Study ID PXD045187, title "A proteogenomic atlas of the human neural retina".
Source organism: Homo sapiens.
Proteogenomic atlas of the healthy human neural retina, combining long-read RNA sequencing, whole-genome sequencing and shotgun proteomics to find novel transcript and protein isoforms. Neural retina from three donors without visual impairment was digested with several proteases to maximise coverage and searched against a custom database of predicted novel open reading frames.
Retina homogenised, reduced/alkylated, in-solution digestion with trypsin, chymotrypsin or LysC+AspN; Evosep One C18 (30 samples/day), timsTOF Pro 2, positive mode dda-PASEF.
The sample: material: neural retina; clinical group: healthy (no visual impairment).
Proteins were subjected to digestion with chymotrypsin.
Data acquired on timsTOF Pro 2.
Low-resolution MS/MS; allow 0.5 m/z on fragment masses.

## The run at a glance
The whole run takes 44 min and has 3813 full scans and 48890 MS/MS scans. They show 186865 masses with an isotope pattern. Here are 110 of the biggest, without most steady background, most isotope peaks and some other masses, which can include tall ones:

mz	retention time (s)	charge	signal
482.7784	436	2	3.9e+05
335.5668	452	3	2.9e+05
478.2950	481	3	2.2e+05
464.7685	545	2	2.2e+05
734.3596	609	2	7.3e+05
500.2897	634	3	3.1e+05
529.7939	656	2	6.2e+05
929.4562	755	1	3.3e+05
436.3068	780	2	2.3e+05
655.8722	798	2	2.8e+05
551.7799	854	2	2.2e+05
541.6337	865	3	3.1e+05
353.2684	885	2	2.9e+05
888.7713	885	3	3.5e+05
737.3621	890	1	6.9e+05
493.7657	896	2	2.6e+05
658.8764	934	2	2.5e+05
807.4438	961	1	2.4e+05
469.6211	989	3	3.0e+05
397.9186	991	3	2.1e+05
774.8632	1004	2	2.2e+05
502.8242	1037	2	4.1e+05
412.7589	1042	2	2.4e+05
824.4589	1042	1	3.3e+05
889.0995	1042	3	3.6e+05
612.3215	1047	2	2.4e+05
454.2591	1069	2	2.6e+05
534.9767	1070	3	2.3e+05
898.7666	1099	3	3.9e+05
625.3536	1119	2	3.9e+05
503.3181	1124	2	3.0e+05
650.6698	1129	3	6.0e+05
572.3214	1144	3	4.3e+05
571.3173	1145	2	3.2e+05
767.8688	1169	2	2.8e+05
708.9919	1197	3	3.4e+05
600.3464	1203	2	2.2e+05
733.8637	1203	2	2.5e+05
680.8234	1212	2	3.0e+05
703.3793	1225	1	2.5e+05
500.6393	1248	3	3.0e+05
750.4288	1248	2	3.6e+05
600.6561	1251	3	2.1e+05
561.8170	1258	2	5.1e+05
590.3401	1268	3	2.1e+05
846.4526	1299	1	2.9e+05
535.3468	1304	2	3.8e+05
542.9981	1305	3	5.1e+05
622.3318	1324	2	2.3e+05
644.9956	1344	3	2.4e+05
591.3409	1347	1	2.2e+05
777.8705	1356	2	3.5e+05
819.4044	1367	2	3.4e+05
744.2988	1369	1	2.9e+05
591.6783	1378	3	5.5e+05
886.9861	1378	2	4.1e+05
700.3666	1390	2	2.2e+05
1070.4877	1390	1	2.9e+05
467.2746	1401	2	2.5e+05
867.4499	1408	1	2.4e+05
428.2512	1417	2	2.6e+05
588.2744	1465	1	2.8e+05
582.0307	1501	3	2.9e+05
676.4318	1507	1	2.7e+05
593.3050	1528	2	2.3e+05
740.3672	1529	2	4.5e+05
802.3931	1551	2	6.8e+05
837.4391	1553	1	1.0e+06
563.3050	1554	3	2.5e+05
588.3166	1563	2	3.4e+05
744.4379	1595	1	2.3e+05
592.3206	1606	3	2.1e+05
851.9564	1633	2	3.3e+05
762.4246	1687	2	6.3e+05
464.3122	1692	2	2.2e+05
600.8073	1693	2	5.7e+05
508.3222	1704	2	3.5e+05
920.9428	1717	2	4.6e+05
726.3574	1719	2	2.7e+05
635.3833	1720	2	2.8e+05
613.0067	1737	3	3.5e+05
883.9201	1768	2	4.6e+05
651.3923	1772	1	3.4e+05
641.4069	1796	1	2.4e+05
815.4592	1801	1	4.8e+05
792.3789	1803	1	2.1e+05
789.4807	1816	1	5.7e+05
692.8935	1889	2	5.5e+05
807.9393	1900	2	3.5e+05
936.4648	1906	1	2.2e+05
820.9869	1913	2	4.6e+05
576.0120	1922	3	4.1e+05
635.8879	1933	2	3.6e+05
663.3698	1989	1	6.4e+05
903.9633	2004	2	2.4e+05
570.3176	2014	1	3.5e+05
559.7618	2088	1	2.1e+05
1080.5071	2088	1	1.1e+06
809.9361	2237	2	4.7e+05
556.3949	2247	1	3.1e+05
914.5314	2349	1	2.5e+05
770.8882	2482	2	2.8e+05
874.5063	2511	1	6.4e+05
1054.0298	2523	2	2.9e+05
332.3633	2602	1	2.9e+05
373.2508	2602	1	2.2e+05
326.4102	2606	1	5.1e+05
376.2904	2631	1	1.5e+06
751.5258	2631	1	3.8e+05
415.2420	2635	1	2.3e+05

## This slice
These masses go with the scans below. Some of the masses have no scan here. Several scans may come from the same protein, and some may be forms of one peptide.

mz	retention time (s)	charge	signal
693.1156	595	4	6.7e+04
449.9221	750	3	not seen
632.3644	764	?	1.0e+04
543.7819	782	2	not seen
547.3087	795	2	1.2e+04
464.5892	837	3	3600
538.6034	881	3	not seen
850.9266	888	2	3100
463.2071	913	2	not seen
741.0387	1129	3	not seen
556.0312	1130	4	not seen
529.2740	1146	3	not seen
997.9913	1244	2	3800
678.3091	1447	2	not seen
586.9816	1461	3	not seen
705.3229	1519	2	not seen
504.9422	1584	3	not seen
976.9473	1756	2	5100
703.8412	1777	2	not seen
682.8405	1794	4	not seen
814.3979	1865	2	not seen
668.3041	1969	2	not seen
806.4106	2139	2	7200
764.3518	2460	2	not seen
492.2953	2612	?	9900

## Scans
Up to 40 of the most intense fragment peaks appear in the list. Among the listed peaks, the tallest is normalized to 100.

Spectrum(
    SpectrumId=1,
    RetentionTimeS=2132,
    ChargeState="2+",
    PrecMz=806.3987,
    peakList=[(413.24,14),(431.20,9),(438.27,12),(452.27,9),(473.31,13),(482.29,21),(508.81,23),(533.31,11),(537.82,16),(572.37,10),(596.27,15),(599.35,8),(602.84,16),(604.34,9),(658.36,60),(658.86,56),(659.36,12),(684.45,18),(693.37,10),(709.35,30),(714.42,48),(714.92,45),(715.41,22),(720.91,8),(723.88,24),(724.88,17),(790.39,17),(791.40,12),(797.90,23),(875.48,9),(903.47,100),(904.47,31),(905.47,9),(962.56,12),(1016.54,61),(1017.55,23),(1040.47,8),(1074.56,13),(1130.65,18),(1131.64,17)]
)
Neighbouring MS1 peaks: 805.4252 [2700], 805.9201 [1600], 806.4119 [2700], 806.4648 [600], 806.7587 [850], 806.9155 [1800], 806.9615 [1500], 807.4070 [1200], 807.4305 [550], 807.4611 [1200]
Assignments: 596.27: y5+ | 709.35: y6+ +L | 533.31: b5+ | 604.34: b6+ +A | 790.39: b8+ +DA | 903.47: b9+ +I | 452.27: b9++ | 1016.54: b10+ +L | 508.81: b10++ | 658.36: b13++ +GNQ | 723.88: b14++ +M | 875.48: a9+ or y8-H2O+ | 904.47: b9+ 13C | 1017.55: b10+ 13C
Potential peptides:
#1 HAPQVADAILGNQMF, probability 0.99
Protein: Clathrin heavy chain 1 (CLTC, Q00610)

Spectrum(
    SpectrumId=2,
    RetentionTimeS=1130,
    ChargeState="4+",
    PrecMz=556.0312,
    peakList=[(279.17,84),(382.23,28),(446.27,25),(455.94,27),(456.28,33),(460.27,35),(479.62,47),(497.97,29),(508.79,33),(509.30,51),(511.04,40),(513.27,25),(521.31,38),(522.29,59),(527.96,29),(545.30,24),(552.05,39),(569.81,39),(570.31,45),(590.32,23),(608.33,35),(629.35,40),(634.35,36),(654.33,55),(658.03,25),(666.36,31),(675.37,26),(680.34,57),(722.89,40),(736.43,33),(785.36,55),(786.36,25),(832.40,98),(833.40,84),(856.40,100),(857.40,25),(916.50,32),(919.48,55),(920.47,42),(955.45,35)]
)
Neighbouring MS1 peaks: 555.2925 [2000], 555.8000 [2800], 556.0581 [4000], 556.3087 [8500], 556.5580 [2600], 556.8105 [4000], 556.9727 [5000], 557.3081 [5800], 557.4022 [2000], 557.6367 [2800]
Assignments: 654.33: y5+ | 785.36: y6+ +M | 856.40: y7+ +A | 955.45: y8+ +V | 521.31: b5+ | 608.33: b6+ +S | 736.43: b7+ +K | 513.27: b9++ +C[+57.0215]E | 569.81: b10++ +I | 456.28: b12+++ +KV | 786.36: y6+ 13C | 857.40: y7+ 13C
Potential peptides:
#1 HNVGLSKC[+57.0215]EIKVAMSKEQY, probability 0.99
Protein: Heterogeneous nuclear ribonucleoprotein D0 (HNRNPD, Q14103)

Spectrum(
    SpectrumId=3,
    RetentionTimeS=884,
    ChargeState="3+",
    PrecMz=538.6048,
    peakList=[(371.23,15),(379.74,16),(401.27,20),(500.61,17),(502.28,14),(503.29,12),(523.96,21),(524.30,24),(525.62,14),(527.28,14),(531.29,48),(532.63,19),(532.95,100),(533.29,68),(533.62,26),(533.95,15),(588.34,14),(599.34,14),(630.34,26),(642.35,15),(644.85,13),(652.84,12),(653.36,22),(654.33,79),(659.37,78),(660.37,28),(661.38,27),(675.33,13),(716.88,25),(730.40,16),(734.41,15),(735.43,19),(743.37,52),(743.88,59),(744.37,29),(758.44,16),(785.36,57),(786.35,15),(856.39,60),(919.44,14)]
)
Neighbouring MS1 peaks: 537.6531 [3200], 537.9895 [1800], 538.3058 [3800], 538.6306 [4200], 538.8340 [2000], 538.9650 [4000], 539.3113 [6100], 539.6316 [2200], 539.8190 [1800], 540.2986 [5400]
Relative to scan 2, this peptide measures about 607.30 Da lighter. Recurring here: scan 2's y5+, y6+ and y7+.
Assignments: 654.33: y5+ | 785.36: y6+ +M | 856.39: y7+ +A | 743.37: y12++ | 531.29: b4+ | 659.37: b5+ +K | 758.44: b6+ +V | 379.74: b6++ | 524.30: b9++ +AMS | 588.34: b10++ +K | 652.84: b11++ +E | 716.88: b12++ +Q | 642.35: b5-NH3+ | 532.95: prec-H2O+++ | 660.37: b5+ 13C | 786.35: y6+ 13C
Potential peptides:
#1 KC[+57.0215]EIKVAMSKEQY, probability 0.99
Protein: Heterogeneous nuclear ribonucleoprotein D0 (HNRNPD, Q14103)

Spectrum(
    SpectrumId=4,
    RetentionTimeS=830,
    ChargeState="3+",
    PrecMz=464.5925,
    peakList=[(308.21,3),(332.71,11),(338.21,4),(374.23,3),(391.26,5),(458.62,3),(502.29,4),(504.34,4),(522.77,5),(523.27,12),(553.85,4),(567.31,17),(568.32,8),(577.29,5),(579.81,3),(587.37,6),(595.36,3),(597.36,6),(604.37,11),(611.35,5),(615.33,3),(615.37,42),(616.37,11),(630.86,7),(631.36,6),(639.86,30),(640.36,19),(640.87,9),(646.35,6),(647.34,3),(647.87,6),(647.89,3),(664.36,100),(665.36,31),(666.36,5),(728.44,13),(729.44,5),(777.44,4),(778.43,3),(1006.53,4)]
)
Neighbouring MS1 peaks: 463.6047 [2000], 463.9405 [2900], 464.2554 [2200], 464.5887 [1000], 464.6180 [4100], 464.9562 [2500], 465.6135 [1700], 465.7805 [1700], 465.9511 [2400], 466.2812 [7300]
Assignments: 338.21: y2+ +RY | 567.31: y4+ +TQ | 664.36: y5+ +P | 332.71: y5++ | 777.44: y6+ +I | 1006.53: y8+ +TQ | 611.35: y10++ +SK | 639.86: y11++ +G | 615.37: b6+ | 308.21: b6++ | 728.44: b7+ +I | 646.35: y5-H2O+ | 568.32: y4+ 13C | 616.37: b6+ 13C | 665.36: y5+ 13C | 729.44: b7+ 13C | 778.43: y6+ 13C
Potential peptides:
#1 IGSKTQIPTQRY, probability 0.99
Protein: Proteasome subunit alpha type-1 (PSMA1, P25786)

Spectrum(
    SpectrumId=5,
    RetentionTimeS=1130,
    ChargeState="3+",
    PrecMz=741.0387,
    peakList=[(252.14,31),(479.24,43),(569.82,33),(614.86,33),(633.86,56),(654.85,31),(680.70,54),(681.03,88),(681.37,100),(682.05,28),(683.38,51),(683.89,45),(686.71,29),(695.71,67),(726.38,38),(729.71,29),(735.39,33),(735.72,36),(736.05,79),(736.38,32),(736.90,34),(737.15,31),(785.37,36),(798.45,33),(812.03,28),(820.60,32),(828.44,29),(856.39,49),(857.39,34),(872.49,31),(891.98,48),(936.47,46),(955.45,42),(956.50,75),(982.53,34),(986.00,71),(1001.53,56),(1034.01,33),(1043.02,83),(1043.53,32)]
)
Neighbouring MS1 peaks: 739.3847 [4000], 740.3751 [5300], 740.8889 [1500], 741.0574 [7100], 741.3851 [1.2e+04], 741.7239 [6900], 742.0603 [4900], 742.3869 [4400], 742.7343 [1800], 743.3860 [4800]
Same neutral mass as scan 2, at another charge and at about the same time. Shared peaks include that scan's b10++, y6+, y7+ and y8+.
Assignments: 785.37: y6+ | 856.39: y7+ +A | 955.45: y8+ +V | 936.47: y16++ | 986.00: y17++ +V | 1043.02: y18++ +N | 695.71: y18+++ | 252.14: b2+ +HN | 569.82: b10++ | 633.86: b11++ +K | 683.38: b12++ +V | 891.98: b16++ | 956.50: b17++ +E | 681.03: b18+++ +Q | 735.39: prec-H2O+++ | 857.39: y7+ 13C
Potential peptides:
#1 HNVGLSKC[+57.0215]EIKVAMSKEQY, probability 0.99
Protein: Heterogeneous nuclear ribonucleoprotein D0 (HNRNPD, Q14103)

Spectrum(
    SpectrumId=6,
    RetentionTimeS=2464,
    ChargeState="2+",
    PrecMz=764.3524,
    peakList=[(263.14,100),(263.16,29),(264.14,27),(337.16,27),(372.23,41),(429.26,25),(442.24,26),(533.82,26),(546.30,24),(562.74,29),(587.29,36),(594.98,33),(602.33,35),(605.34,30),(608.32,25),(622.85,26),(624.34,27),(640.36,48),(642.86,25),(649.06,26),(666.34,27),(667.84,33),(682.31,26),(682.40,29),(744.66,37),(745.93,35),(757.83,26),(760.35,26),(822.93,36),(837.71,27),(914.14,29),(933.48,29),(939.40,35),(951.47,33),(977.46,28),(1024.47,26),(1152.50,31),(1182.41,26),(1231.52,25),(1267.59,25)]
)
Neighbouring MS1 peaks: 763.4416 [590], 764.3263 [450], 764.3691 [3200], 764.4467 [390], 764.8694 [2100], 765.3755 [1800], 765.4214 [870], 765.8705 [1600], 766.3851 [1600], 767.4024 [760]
Assignments: none
Potential peptides: unidentified

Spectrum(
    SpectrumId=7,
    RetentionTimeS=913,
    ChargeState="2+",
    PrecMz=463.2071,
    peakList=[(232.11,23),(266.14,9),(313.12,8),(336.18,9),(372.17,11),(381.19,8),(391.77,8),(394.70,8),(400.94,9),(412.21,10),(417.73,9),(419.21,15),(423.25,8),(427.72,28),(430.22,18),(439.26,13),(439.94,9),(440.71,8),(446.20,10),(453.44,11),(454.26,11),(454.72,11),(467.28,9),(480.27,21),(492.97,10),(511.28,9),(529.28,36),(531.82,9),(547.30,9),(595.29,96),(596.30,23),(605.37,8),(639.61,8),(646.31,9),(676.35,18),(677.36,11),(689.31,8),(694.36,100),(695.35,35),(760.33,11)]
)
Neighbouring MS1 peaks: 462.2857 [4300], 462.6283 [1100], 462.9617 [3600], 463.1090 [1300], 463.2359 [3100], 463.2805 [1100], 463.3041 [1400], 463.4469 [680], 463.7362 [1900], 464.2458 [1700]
Assignments: 423.25: y3+ +KEF | 480.27: y4+ +G | 595.29: y5+ +D | 694.36: y6+ +V | 427.72: y7++ +C[+57.0215] | 232.11: b2+ +AC[+57.0215] | 446.20: b4+ +VD | 760.33: b7+ +GKE | 676.35: y6-H2O+ | 313.12: b3-H2O+ | 454.26: prec-H2O++ | 596.30: y5+ 13C | 695.35: y6+ 13C
Potential peptides:
#1 AC[+57.0215]VDGKEF, probability 0.99
Protein: Clathrin heavy chain 1 (CLTC, Q00610)

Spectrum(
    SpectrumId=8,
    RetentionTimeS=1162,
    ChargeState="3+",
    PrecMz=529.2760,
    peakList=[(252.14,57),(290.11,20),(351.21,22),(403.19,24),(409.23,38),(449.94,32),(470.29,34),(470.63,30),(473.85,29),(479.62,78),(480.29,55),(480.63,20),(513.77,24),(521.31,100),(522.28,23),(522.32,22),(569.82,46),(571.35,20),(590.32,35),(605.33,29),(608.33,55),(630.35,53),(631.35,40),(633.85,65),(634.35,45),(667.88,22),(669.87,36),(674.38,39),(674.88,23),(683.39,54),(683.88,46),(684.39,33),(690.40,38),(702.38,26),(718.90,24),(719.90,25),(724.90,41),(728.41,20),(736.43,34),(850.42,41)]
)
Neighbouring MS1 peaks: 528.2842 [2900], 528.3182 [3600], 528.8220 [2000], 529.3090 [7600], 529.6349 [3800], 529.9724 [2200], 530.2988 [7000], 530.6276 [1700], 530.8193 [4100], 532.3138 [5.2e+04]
Against scan 5, this peptide measures about 635.29 Da lighter. Shared peaks include that scan's b2+, b10++, b11++ and b12++. Shifted by that mass, divided by the ion's charge: that scan's y17++ to 667.88 (y12++ here), y18++ to 724.90 (y13++ here).
Assignments: 690.40: y6+ | 850.42: y7+ +C[+57.0215] | 667.88: y12++ | 724.90: y13++ +N | 252.14: b2+ +HN | 351.21: b3+ +V | 521.31: b5+ +GL | 608.33: b6+ +S | 736.43: b7+ +K | 569.82: b10++ +C[+57.0215]EI | 633.85: b11++ +K | 683.39: b12++ +V | 718.90: b13++ +A | 522.28: b5+ 13C
Potential peptides:
#1 HNVGLSKC[+57.0215]EIKVAM, probability 0.99
Protein: Heterogeneous nuclear ribonucleoprotein D0 (HNRNPD, Q14103)

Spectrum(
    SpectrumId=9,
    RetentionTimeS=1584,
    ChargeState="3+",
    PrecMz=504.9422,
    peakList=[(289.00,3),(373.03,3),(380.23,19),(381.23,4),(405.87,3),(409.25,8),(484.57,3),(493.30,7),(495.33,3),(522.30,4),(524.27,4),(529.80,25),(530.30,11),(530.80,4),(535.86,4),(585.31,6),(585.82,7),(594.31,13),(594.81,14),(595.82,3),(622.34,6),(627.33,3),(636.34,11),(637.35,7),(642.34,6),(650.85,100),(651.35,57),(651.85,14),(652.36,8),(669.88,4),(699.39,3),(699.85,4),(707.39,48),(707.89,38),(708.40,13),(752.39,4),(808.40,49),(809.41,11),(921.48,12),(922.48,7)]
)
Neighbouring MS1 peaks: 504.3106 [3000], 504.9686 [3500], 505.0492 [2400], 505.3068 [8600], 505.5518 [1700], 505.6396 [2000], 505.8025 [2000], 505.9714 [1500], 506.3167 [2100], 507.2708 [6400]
Assignments: 409.25: y3+ +RAY | 524.27: y4+ +D | 808.40: y7+ +GNL | 921.48: y8+ +I | 529.80: y9++ +H | 594.31: y10++ +E | 650.85: y11++ +I | 707.39: y12++ +L | 495.33: b9++ | 809.41: y7+ 13C | 922.48: y8+ 13C
Potential peptides:
#1 VLIEHIGNLDRAY, probability 0.99
Protein: Clathrin heavy chain 1 (CLTC, Q00610) (or a close relative)

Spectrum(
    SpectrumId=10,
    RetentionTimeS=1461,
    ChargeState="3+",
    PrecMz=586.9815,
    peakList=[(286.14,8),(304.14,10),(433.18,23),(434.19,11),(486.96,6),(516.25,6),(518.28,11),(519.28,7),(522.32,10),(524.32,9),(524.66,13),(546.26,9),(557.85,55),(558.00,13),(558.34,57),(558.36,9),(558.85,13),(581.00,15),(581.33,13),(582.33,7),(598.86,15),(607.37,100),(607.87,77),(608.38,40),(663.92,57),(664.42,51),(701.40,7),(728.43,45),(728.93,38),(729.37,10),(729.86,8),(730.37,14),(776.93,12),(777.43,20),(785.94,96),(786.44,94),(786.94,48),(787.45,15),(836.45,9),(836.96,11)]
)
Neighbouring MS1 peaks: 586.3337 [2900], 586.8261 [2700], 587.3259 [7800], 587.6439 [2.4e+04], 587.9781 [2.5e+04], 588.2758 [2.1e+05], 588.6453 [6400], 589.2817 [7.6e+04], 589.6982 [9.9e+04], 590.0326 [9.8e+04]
Assignments: 558.34: y4+ | 522.32: y8++ | 557.85: y9++ +A | 607.37: y10++ +V | 663.92: y11++ +L | 728.43: y12++ +E | 785.94: y13++ +D | 524.66: y13+++ | 836.45: y14++ +T | 304.14: b3+ +STD | 433.18: b4+ +E | 546.26: b5+ +L | 286.14: b3-H2O+ | 581.00: prec-H2O+++
Potential peptides:
#1 STDELVAEVEKRNRL, probability 0.99
Protein: Clathrin heavy chain 1 (CLTC, Q00610) (or a close relative)

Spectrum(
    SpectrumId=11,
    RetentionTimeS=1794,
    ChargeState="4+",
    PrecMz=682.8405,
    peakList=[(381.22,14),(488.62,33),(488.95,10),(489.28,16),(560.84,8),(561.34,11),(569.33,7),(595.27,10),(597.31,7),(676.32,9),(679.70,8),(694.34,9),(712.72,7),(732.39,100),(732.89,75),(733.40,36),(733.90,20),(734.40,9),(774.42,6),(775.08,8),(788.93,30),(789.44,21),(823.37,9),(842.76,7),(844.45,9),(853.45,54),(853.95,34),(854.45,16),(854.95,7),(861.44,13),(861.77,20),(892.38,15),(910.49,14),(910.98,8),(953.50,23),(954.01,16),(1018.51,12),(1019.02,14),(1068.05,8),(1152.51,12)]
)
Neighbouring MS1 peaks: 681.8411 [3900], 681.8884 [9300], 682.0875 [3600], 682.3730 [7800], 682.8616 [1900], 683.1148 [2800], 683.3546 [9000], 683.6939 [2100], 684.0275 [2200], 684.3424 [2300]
Assignments: 560.84: y9++ | 732.39: y12++ +PMD | 488.62: y12+++ | 788.93: y13++ +L | 853.45: y14++ +E | 569.33: y14+++ | 953.50: y16++ +SI | 1018.51: y17++ +E | 1068.05: y18++ +V | 774.42: y20+++ +GE | 595.27: b6+ | 694.34: b7+ +V | 823.37: b8+ +E | 910.49: b9+ +S | 1152.51: b11+ +IE | 844.45: y14-H2O++ | 676.32: b7-H2O+ | 892.38: b9-H2O+ | 381.22: a4+ | 861.44: y7-NH3+ or y23+++
Potential peptides:
#1 FGGFGEVESIELPMDNKTNKRRGF, probability 0.90
Protein: Heterogeneous nuclear ribonucleoprotein D0 (HNRNPD, Q14103)

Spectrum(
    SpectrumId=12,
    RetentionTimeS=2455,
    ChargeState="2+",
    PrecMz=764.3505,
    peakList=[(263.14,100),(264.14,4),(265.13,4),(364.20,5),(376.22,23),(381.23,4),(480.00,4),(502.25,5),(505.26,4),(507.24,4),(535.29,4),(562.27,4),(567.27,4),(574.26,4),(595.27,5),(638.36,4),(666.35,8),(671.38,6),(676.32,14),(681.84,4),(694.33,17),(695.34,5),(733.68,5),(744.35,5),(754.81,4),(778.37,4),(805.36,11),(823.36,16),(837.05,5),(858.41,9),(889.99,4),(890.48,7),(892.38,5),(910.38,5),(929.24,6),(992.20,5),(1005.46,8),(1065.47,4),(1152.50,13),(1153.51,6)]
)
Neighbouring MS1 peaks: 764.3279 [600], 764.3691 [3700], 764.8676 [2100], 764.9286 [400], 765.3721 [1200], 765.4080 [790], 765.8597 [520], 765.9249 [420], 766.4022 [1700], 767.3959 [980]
Against scan 11, the neutral mass is about 1200.65 Da lighter. The peaks in common include that scan's b6+, b7+, b8+, b9+ and b11+.
Assignments: 263.14: y2+ +PM[+15.9949] | 376.22: y3+ +L | 505.26: y4+ +E | 595.27: b6+ | 694.33: b7+ +V | 823.36: b8+ +E | 910.38: b9+ +S | 1152.50: b11+ +IE | 676.32: b7-H2O+ | 805.36: b8-H2O+ | 892.38: b9-H2O+ | 1005.46: b10-H2O+ | 381.23: a4+ | 567.27: a6+ | 666.35: a7+ | 695.34: b7+ 13C | 1153.51: b11+ 13C
Potential peptides:
#1 FGGFGEVESIELPM[+15.9949], probability 0.99
Protein: Heterogeneous nuclear ribonucleoprotein D0 (HNRNPD, Q14103)

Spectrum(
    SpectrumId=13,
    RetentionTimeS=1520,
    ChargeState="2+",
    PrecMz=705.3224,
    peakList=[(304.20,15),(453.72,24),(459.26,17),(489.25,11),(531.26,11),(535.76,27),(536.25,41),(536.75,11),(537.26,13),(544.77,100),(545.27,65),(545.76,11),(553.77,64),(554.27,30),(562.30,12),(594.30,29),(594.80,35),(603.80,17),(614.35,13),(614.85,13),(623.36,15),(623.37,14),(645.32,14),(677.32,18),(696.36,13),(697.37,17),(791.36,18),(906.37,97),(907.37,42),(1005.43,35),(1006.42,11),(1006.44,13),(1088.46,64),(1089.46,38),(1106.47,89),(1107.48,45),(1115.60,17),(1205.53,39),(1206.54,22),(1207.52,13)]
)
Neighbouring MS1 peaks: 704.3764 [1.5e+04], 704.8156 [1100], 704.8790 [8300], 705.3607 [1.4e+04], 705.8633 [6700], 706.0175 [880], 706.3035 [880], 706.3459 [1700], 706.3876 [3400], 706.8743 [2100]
Assignments: 304.20: y2+ +VW | 562.30: b4+ | 677.32: b5+ +D | 791.36: b6+ +N | 906.37: b7+ +D | 453.72: b7++ | 1005.43: b8+ +V | 1106.47: b9+ +T | 553.77: b9++ | 1205.53: b10+ +V | 545.27: b4-NH3+ | 1088.46: b9-H2O+ | 696.36: prec-H2O++ | 907.37: b7+ 13C | 1006.42: b8+ 13C | 1089.46: b9-H2O+ 13C | 1107.48: b9+ 13C | 1206.54: b10+ 13C
Potential peptides:
#1 RNQYDNDVTVW, probability 0.99
Protein: Proteasome subunit alpha type-1 (PSMA1, P25786)

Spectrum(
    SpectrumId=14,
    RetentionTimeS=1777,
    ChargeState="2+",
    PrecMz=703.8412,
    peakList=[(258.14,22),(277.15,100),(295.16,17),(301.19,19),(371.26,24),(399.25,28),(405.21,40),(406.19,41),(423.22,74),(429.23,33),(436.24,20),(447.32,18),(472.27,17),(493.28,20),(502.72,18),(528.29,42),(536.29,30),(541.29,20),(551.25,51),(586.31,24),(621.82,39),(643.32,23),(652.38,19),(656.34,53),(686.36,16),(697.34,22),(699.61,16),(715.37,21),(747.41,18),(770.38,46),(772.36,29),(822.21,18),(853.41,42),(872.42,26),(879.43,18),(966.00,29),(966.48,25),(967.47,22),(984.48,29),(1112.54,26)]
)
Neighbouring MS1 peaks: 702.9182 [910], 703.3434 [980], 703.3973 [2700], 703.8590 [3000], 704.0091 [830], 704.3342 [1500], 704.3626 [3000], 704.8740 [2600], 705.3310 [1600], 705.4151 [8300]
Assignments: 295.16: y2+ +EF | 423.22: y3+ +Q | 536.29: y4+ +L | 879.43: y7+ +QNT | 399.25: b4+ | 528.29: b5+ +E | 656.34: b6+ +Q | 770.38: b7+ +N | 984.48: b9+ +TL | 1112.54: b10+ +Q | 277.15: y2-H2O+ | 405.21: y3-H2O+ | 406.19: y3-NH3+ | 853.41: b8-H2O+ | 966.48: b9-H2O+ | 371.26: a4+
Potential peptides:
#1 VEAVEQNTLQEF, probability 0.99
Protein: SH3 domain-binding glutamic acid-rich-like protein 3 (SH3BGRL3, Q9H299)

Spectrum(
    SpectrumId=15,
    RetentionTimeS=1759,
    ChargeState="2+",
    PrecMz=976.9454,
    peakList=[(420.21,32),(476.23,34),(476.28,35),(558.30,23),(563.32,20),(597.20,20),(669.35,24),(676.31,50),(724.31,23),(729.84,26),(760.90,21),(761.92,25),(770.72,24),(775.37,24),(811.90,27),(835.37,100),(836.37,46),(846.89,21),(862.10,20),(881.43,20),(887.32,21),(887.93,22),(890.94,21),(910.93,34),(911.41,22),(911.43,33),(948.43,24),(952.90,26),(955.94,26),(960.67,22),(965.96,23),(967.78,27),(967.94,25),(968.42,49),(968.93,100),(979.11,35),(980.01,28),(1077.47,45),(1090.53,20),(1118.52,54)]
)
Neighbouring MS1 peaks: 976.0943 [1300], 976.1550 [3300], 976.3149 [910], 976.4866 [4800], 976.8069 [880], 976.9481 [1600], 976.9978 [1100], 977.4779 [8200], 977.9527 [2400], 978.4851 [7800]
Assignments: 476.28: y4+ | 835.37: y7+ +PM[+15.9949]D | 948.43: y8+ +L | 1077.47: y9+ +E | 676.31: b7+ | 1118.52: b11+ | 420.21: a5+ | 1090.53: a11+ | 910.93: b17++ or y16-H2O++ | 968.42: prec-H2O++ | 968.93: prec-NH3++ | 836.37: y7+ 13C
Potential peptides:
#1 GGFGEVESIELPM[+15.9949]DNKTN, probability 0.90
Protein: Heterogeneous nuclear ribonucleoprotein D0 (HNRNPD, Q14103)

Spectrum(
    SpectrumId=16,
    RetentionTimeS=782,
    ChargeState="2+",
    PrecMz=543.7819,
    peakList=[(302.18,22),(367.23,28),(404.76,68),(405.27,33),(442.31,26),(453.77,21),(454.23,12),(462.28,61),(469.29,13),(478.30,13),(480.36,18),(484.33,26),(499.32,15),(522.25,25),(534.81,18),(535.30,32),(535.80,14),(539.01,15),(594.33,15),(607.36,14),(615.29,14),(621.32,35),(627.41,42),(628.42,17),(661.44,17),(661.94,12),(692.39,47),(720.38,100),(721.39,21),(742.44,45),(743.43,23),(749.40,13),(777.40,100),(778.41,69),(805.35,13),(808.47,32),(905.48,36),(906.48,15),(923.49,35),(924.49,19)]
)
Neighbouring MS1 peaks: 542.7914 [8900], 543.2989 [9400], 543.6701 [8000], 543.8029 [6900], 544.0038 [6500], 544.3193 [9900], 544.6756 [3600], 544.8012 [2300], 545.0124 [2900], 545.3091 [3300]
Assignments: 367.23: y3+ +GKY | 808.47: y7+ | 404.76: y7++ | 923.49: y8+ +D | 462.28: y8++ | 522.25: b4+ | 621.32: b5+ +V | 720.38: b6+ +V | 777.40: b7+ +G | 905.48: b8+ +K | 749.40: a7+ | 534.81: prec-H2O++ | 924.49: y8+ 13C
Potential peptides:
#1 YDSRVVGKY, probability 0.99
Protein: Clathrin heavy chain 1 (CLTC, Q00610)

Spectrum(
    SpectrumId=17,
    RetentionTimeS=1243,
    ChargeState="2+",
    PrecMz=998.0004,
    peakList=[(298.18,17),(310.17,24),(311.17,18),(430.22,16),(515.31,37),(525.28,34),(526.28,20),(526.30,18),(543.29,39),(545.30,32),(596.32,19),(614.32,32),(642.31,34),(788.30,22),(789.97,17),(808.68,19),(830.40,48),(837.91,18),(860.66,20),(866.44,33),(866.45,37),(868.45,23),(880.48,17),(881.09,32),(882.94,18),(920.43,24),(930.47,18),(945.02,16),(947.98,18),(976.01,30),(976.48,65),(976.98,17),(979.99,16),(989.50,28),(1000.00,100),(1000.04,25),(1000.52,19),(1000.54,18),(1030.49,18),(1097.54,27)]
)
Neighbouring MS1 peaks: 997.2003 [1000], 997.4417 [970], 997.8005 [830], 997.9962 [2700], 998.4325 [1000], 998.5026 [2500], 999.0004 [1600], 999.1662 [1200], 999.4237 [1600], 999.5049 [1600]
Assignments: 526.28: y4+ | 866.45: y7+ +PKD | 947.98: y18++ | 430.22: b5+ | 543.29: b6+ +I | 614.32: b7+ +A | 830.40: b9+ +SE | 1030.49: b11+ +VT | 525.28: b6-H2O+ | 596.32: b7-H2O+ | 515.31: a6+
Potential peptides:
#1 TPSSGIASEVTVPKDRTSY, probability 0.90
Protein: Tenascin-R (TNR, Q92752)

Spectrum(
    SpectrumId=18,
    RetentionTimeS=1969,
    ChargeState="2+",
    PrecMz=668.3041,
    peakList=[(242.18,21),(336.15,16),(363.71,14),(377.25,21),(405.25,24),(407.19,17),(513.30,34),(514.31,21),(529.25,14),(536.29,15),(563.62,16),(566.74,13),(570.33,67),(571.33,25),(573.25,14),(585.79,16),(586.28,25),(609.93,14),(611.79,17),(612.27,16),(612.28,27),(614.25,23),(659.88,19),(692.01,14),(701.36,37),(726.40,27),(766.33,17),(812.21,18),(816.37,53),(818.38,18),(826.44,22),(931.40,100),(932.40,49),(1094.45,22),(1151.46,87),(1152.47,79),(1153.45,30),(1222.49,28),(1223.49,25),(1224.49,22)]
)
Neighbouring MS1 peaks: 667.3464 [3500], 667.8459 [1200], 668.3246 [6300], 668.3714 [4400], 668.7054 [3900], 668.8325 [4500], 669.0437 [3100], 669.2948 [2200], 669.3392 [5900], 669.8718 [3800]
Assignments: 513.30: y4+ | 570.33: y5+ +G | 701.36: y6+ +M | 816.37: y7+ +D | 931.40: y8+ +D | 1094.45: y9+ +Y | 1151.46: y10+ +G | 1222.49: y11+ +A | 611.79: y11++ | 242.18: b3+ +IAG | 405.25: b4+ +Y | 766.33: b7+ +DDM | 529.25: b10++ +GPH | 585.79: b11++ +I | 377.25: a4+ | 571.33: y5+ 13C | 932.40: y8+ 13C | 1152.47: y10+ 13C | 1223.49: y11+ 13C
Potential peptides:
#1 IAGYDDMGPHIF, probability 0.99
Protein: Proteasome subunit alpha type-1 (PSMA1, P25786)

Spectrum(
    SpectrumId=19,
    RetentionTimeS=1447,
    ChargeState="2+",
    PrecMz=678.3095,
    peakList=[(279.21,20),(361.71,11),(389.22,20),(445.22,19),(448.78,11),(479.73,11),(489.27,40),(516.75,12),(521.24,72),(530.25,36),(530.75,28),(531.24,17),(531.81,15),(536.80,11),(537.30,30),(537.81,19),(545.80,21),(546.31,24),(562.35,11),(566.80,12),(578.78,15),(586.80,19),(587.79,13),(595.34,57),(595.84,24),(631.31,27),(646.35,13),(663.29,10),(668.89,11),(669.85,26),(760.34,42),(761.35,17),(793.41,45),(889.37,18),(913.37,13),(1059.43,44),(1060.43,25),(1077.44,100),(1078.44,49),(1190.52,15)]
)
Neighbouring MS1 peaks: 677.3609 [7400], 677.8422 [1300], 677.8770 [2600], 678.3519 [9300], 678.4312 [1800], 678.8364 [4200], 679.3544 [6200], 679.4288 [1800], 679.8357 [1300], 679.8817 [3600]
Assignments: 279.21: y2+ +LF | 389.22: b3+ +KME | 631.31: b6+ +GNA | 760.34: b7+ +E | 889.37: b8+ +E | 445.22: b8++ | 1077.44: b10+ +ST | 1190.52: b11+ +L | 595.84: b11++ | 1059.43: b10-H2O+ | 761.35: b7+ 13C | 1078.44: b10+ 13C
Potential peptides:
#1 KMEGNAEESTLF, probability 0.99
Protein: Clathrin heavy chain 1 (CLTC, Q00610)

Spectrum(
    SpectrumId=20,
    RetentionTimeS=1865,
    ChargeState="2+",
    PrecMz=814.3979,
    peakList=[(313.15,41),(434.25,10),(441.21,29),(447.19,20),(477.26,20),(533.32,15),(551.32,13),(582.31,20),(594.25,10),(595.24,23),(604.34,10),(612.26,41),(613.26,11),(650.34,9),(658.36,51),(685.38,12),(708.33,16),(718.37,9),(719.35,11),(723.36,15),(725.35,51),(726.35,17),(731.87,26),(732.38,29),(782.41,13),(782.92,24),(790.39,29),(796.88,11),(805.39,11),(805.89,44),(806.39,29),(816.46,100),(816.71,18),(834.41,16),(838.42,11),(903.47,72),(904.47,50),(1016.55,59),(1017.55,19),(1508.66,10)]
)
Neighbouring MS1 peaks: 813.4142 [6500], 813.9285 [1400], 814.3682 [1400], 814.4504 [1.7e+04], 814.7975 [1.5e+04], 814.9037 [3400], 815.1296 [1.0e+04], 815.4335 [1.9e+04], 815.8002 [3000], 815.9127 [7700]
Against scan 1, this peptide measures about 16.00 Da heavier. Recurring here: scan 1's b5+, b6+, b8+, b9+, b10+ and b13++. Moved by the same mass, divided by the ion's charge: that scan's b14++ to 731.87, y5+ to 612.26, y6+ to 725.35.
Assignments: 313.15: y2+ +M[+15.9949]F | 441.21: y3+ +Q | 612.26: y5+ +GN | 725.35: y6+ +L | 838.42: y7+ +I | 434.25: b4+ | 533.32: b5+ +V | 604.34: b6+ +A | 719.35: b7+ +D | 790.39: b8+ +A | 903.47: b9+ +I | 1016.55: b10+ +L | 658.36: b13++ +GNQ | 731.87: b14++ +M[+15.9949] | 594.25: y5-H2O+ | 595.24: y5-NH3+ | 708.33: y6-NH3+ | 805.89: prec-H2O++ | 613.26: y5+ 13C | 726.35: y6+ 13C | 904.47: b9+ 13C | 1017.55: b10+ 13C
Potential peptides:
#1 HAPQVADAILGNQM[+15.9949]F, probability 0.99
Protein: Clathrin heavy chain 1 (CLTC, Q00610)

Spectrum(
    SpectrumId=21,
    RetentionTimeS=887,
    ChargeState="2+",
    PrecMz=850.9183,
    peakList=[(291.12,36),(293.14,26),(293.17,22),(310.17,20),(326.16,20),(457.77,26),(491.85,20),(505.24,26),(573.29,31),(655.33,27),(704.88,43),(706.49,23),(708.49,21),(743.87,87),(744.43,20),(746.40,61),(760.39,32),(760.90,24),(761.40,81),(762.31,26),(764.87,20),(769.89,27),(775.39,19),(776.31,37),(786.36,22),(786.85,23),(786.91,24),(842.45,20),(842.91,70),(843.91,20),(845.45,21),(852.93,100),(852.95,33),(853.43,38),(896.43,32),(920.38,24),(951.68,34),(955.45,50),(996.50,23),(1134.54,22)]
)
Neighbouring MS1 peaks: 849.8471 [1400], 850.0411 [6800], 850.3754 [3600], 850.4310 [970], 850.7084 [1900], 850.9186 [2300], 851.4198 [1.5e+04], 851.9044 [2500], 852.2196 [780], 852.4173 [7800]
Against scan 3, this peptide measures about 87.03 Da heavier. Shifted by that mass, divided by the ion's charge: that scan's b5+ to 746.40 (b6+ here), b6+ to 845.45 (b7+ here), b12++ to 760.39 (b13++ here).
Assignments: 310.17: y2+ +QY | 955.45: y8+ | 505.24: b4+ | 746.40: b6+ +IK | 845.45: b7+ +V | 1134.54: b10+ +AMS | 760.39: b13++ +KEQ | 293.14: y2-NH3+
Potential peptides:
#1 SKC[+57.0215]EIKVAMSKEQY, probability 0.90
Protein: Heterogeneous nuclear ribonucleoprotein D0 (HNRNPD, Q14103)

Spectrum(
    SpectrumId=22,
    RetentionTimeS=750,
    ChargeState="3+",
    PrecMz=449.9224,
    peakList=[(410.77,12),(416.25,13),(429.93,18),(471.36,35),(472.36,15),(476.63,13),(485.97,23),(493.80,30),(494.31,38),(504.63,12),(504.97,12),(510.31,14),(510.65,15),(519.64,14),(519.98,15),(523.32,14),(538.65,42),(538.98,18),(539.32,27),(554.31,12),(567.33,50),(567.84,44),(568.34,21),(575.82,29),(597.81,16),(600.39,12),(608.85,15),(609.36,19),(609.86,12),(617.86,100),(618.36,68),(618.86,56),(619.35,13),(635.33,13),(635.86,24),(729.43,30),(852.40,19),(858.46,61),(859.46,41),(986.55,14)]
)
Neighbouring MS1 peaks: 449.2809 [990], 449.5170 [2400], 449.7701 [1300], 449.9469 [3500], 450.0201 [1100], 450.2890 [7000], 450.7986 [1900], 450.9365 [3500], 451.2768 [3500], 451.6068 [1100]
Assignments: 471.36: y4+ | 600.39: y5+ +E | 729.43: y6+ +E | 858.46: y7+ +E | 429.93: y7++ | 986.55: y8+ +K | 493.80: y8++ | 567.33: y9++ +F | 617.86: y10++ +T | 859.46: y7+ 13C
Potential peptides:
#1 ITFKEEEPVKK, probability 0.99
Protein: Heterogeneous nuclear ribonucleoprotein D0 (HNRNPD, Q14103) (or a close relative)

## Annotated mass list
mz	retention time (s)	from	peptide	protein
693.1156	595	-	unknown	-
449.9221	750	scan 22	ITFKEEEPVKK	HNRNPD (or a close relative)
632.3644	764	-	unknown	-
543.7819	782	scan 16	YDSRVVGKY	CLTC
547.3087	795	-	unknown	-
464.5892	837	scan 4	IGSKTQIPTQRY	PSMA1
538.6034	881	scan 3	KC[+57.0215]EIKVAMSKEQY	HNRNPD
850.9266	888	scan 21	SKC[+57.0215]EIKVAMSKEQY	HNRNPD
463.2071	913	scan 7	AC[+57.0215]VDGKEF	CLTC
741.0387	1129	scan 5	HNVGLSKC[+57.0215]EIKVAMSKEQY	HNRNPD
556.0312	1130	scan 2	HNVGLSKC[+57.0215]EIKVAMSKEQY	HNRNPD
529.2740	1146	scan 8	HNVGLSKC[+57.0215]EIKVAM	HNRNPD
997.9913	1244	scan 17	TPSSGIASEVTVPKDRTSY	TNR
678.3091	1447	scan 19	KMEGNAEESTLF	CLTC
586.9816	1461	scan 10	STDELVAEVEKRNRL	CLTC (or a close relative)
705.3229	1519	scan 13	RNQYDNDVTVW	PSMA1
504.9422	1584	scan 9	VLIEHIGNLDRAY	CLTC (or a close relative)
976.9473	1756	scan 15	GGFGEVESIELPM[+15.9949]DNKTN	HNRNPD
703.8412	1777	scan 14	VEAVEQNTLQEF	SH3BGRL3
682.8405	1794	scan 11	FGGFGEVESIELPMDNKTNKRRGF	HNRNPD
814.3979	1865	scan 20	HAPQVADAILGNQM[+15.9949]F	CLTC
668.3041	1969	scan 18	IAGYDDMGPHIF	PSMA1
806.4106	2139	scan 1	HAPQVADAILGNQMF	CLTC
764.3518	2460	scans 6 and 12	FGGFGEVESIELPM[+15.9949]	HNRNPD
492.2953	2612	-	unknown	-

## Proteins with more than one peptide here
- Scans 1, 7, 9, 10, 16, 19 and 20: 6 peptides of Clathrin heavy chain 1 (CLTC, Q00610). These scans cover residues 205-216, 591-605, 841-855, 900-908, 1084-1096 and 1259-1266 of its 1675 residues. 2 of the peptides could also come from a close relative.
- Scans 2, 3, 5, 8, 11, 12, 15, 21 and 22: 8 peptides of Heterogeneous nuclear ribonucleoprotein D0 (HNRNPD, Q14103). These scans cover residues 202-225, 228-238 and 245-263 of its 355 residues. 1 of the peptides could also come from a close relative.
- Scans 4, 13 and 18: 3 peptides of Proteasome subunit alpha type-1 (PSMA1, P25786). These scans cover residues 3-13, 112-123 and 134-145 of its 263 residues.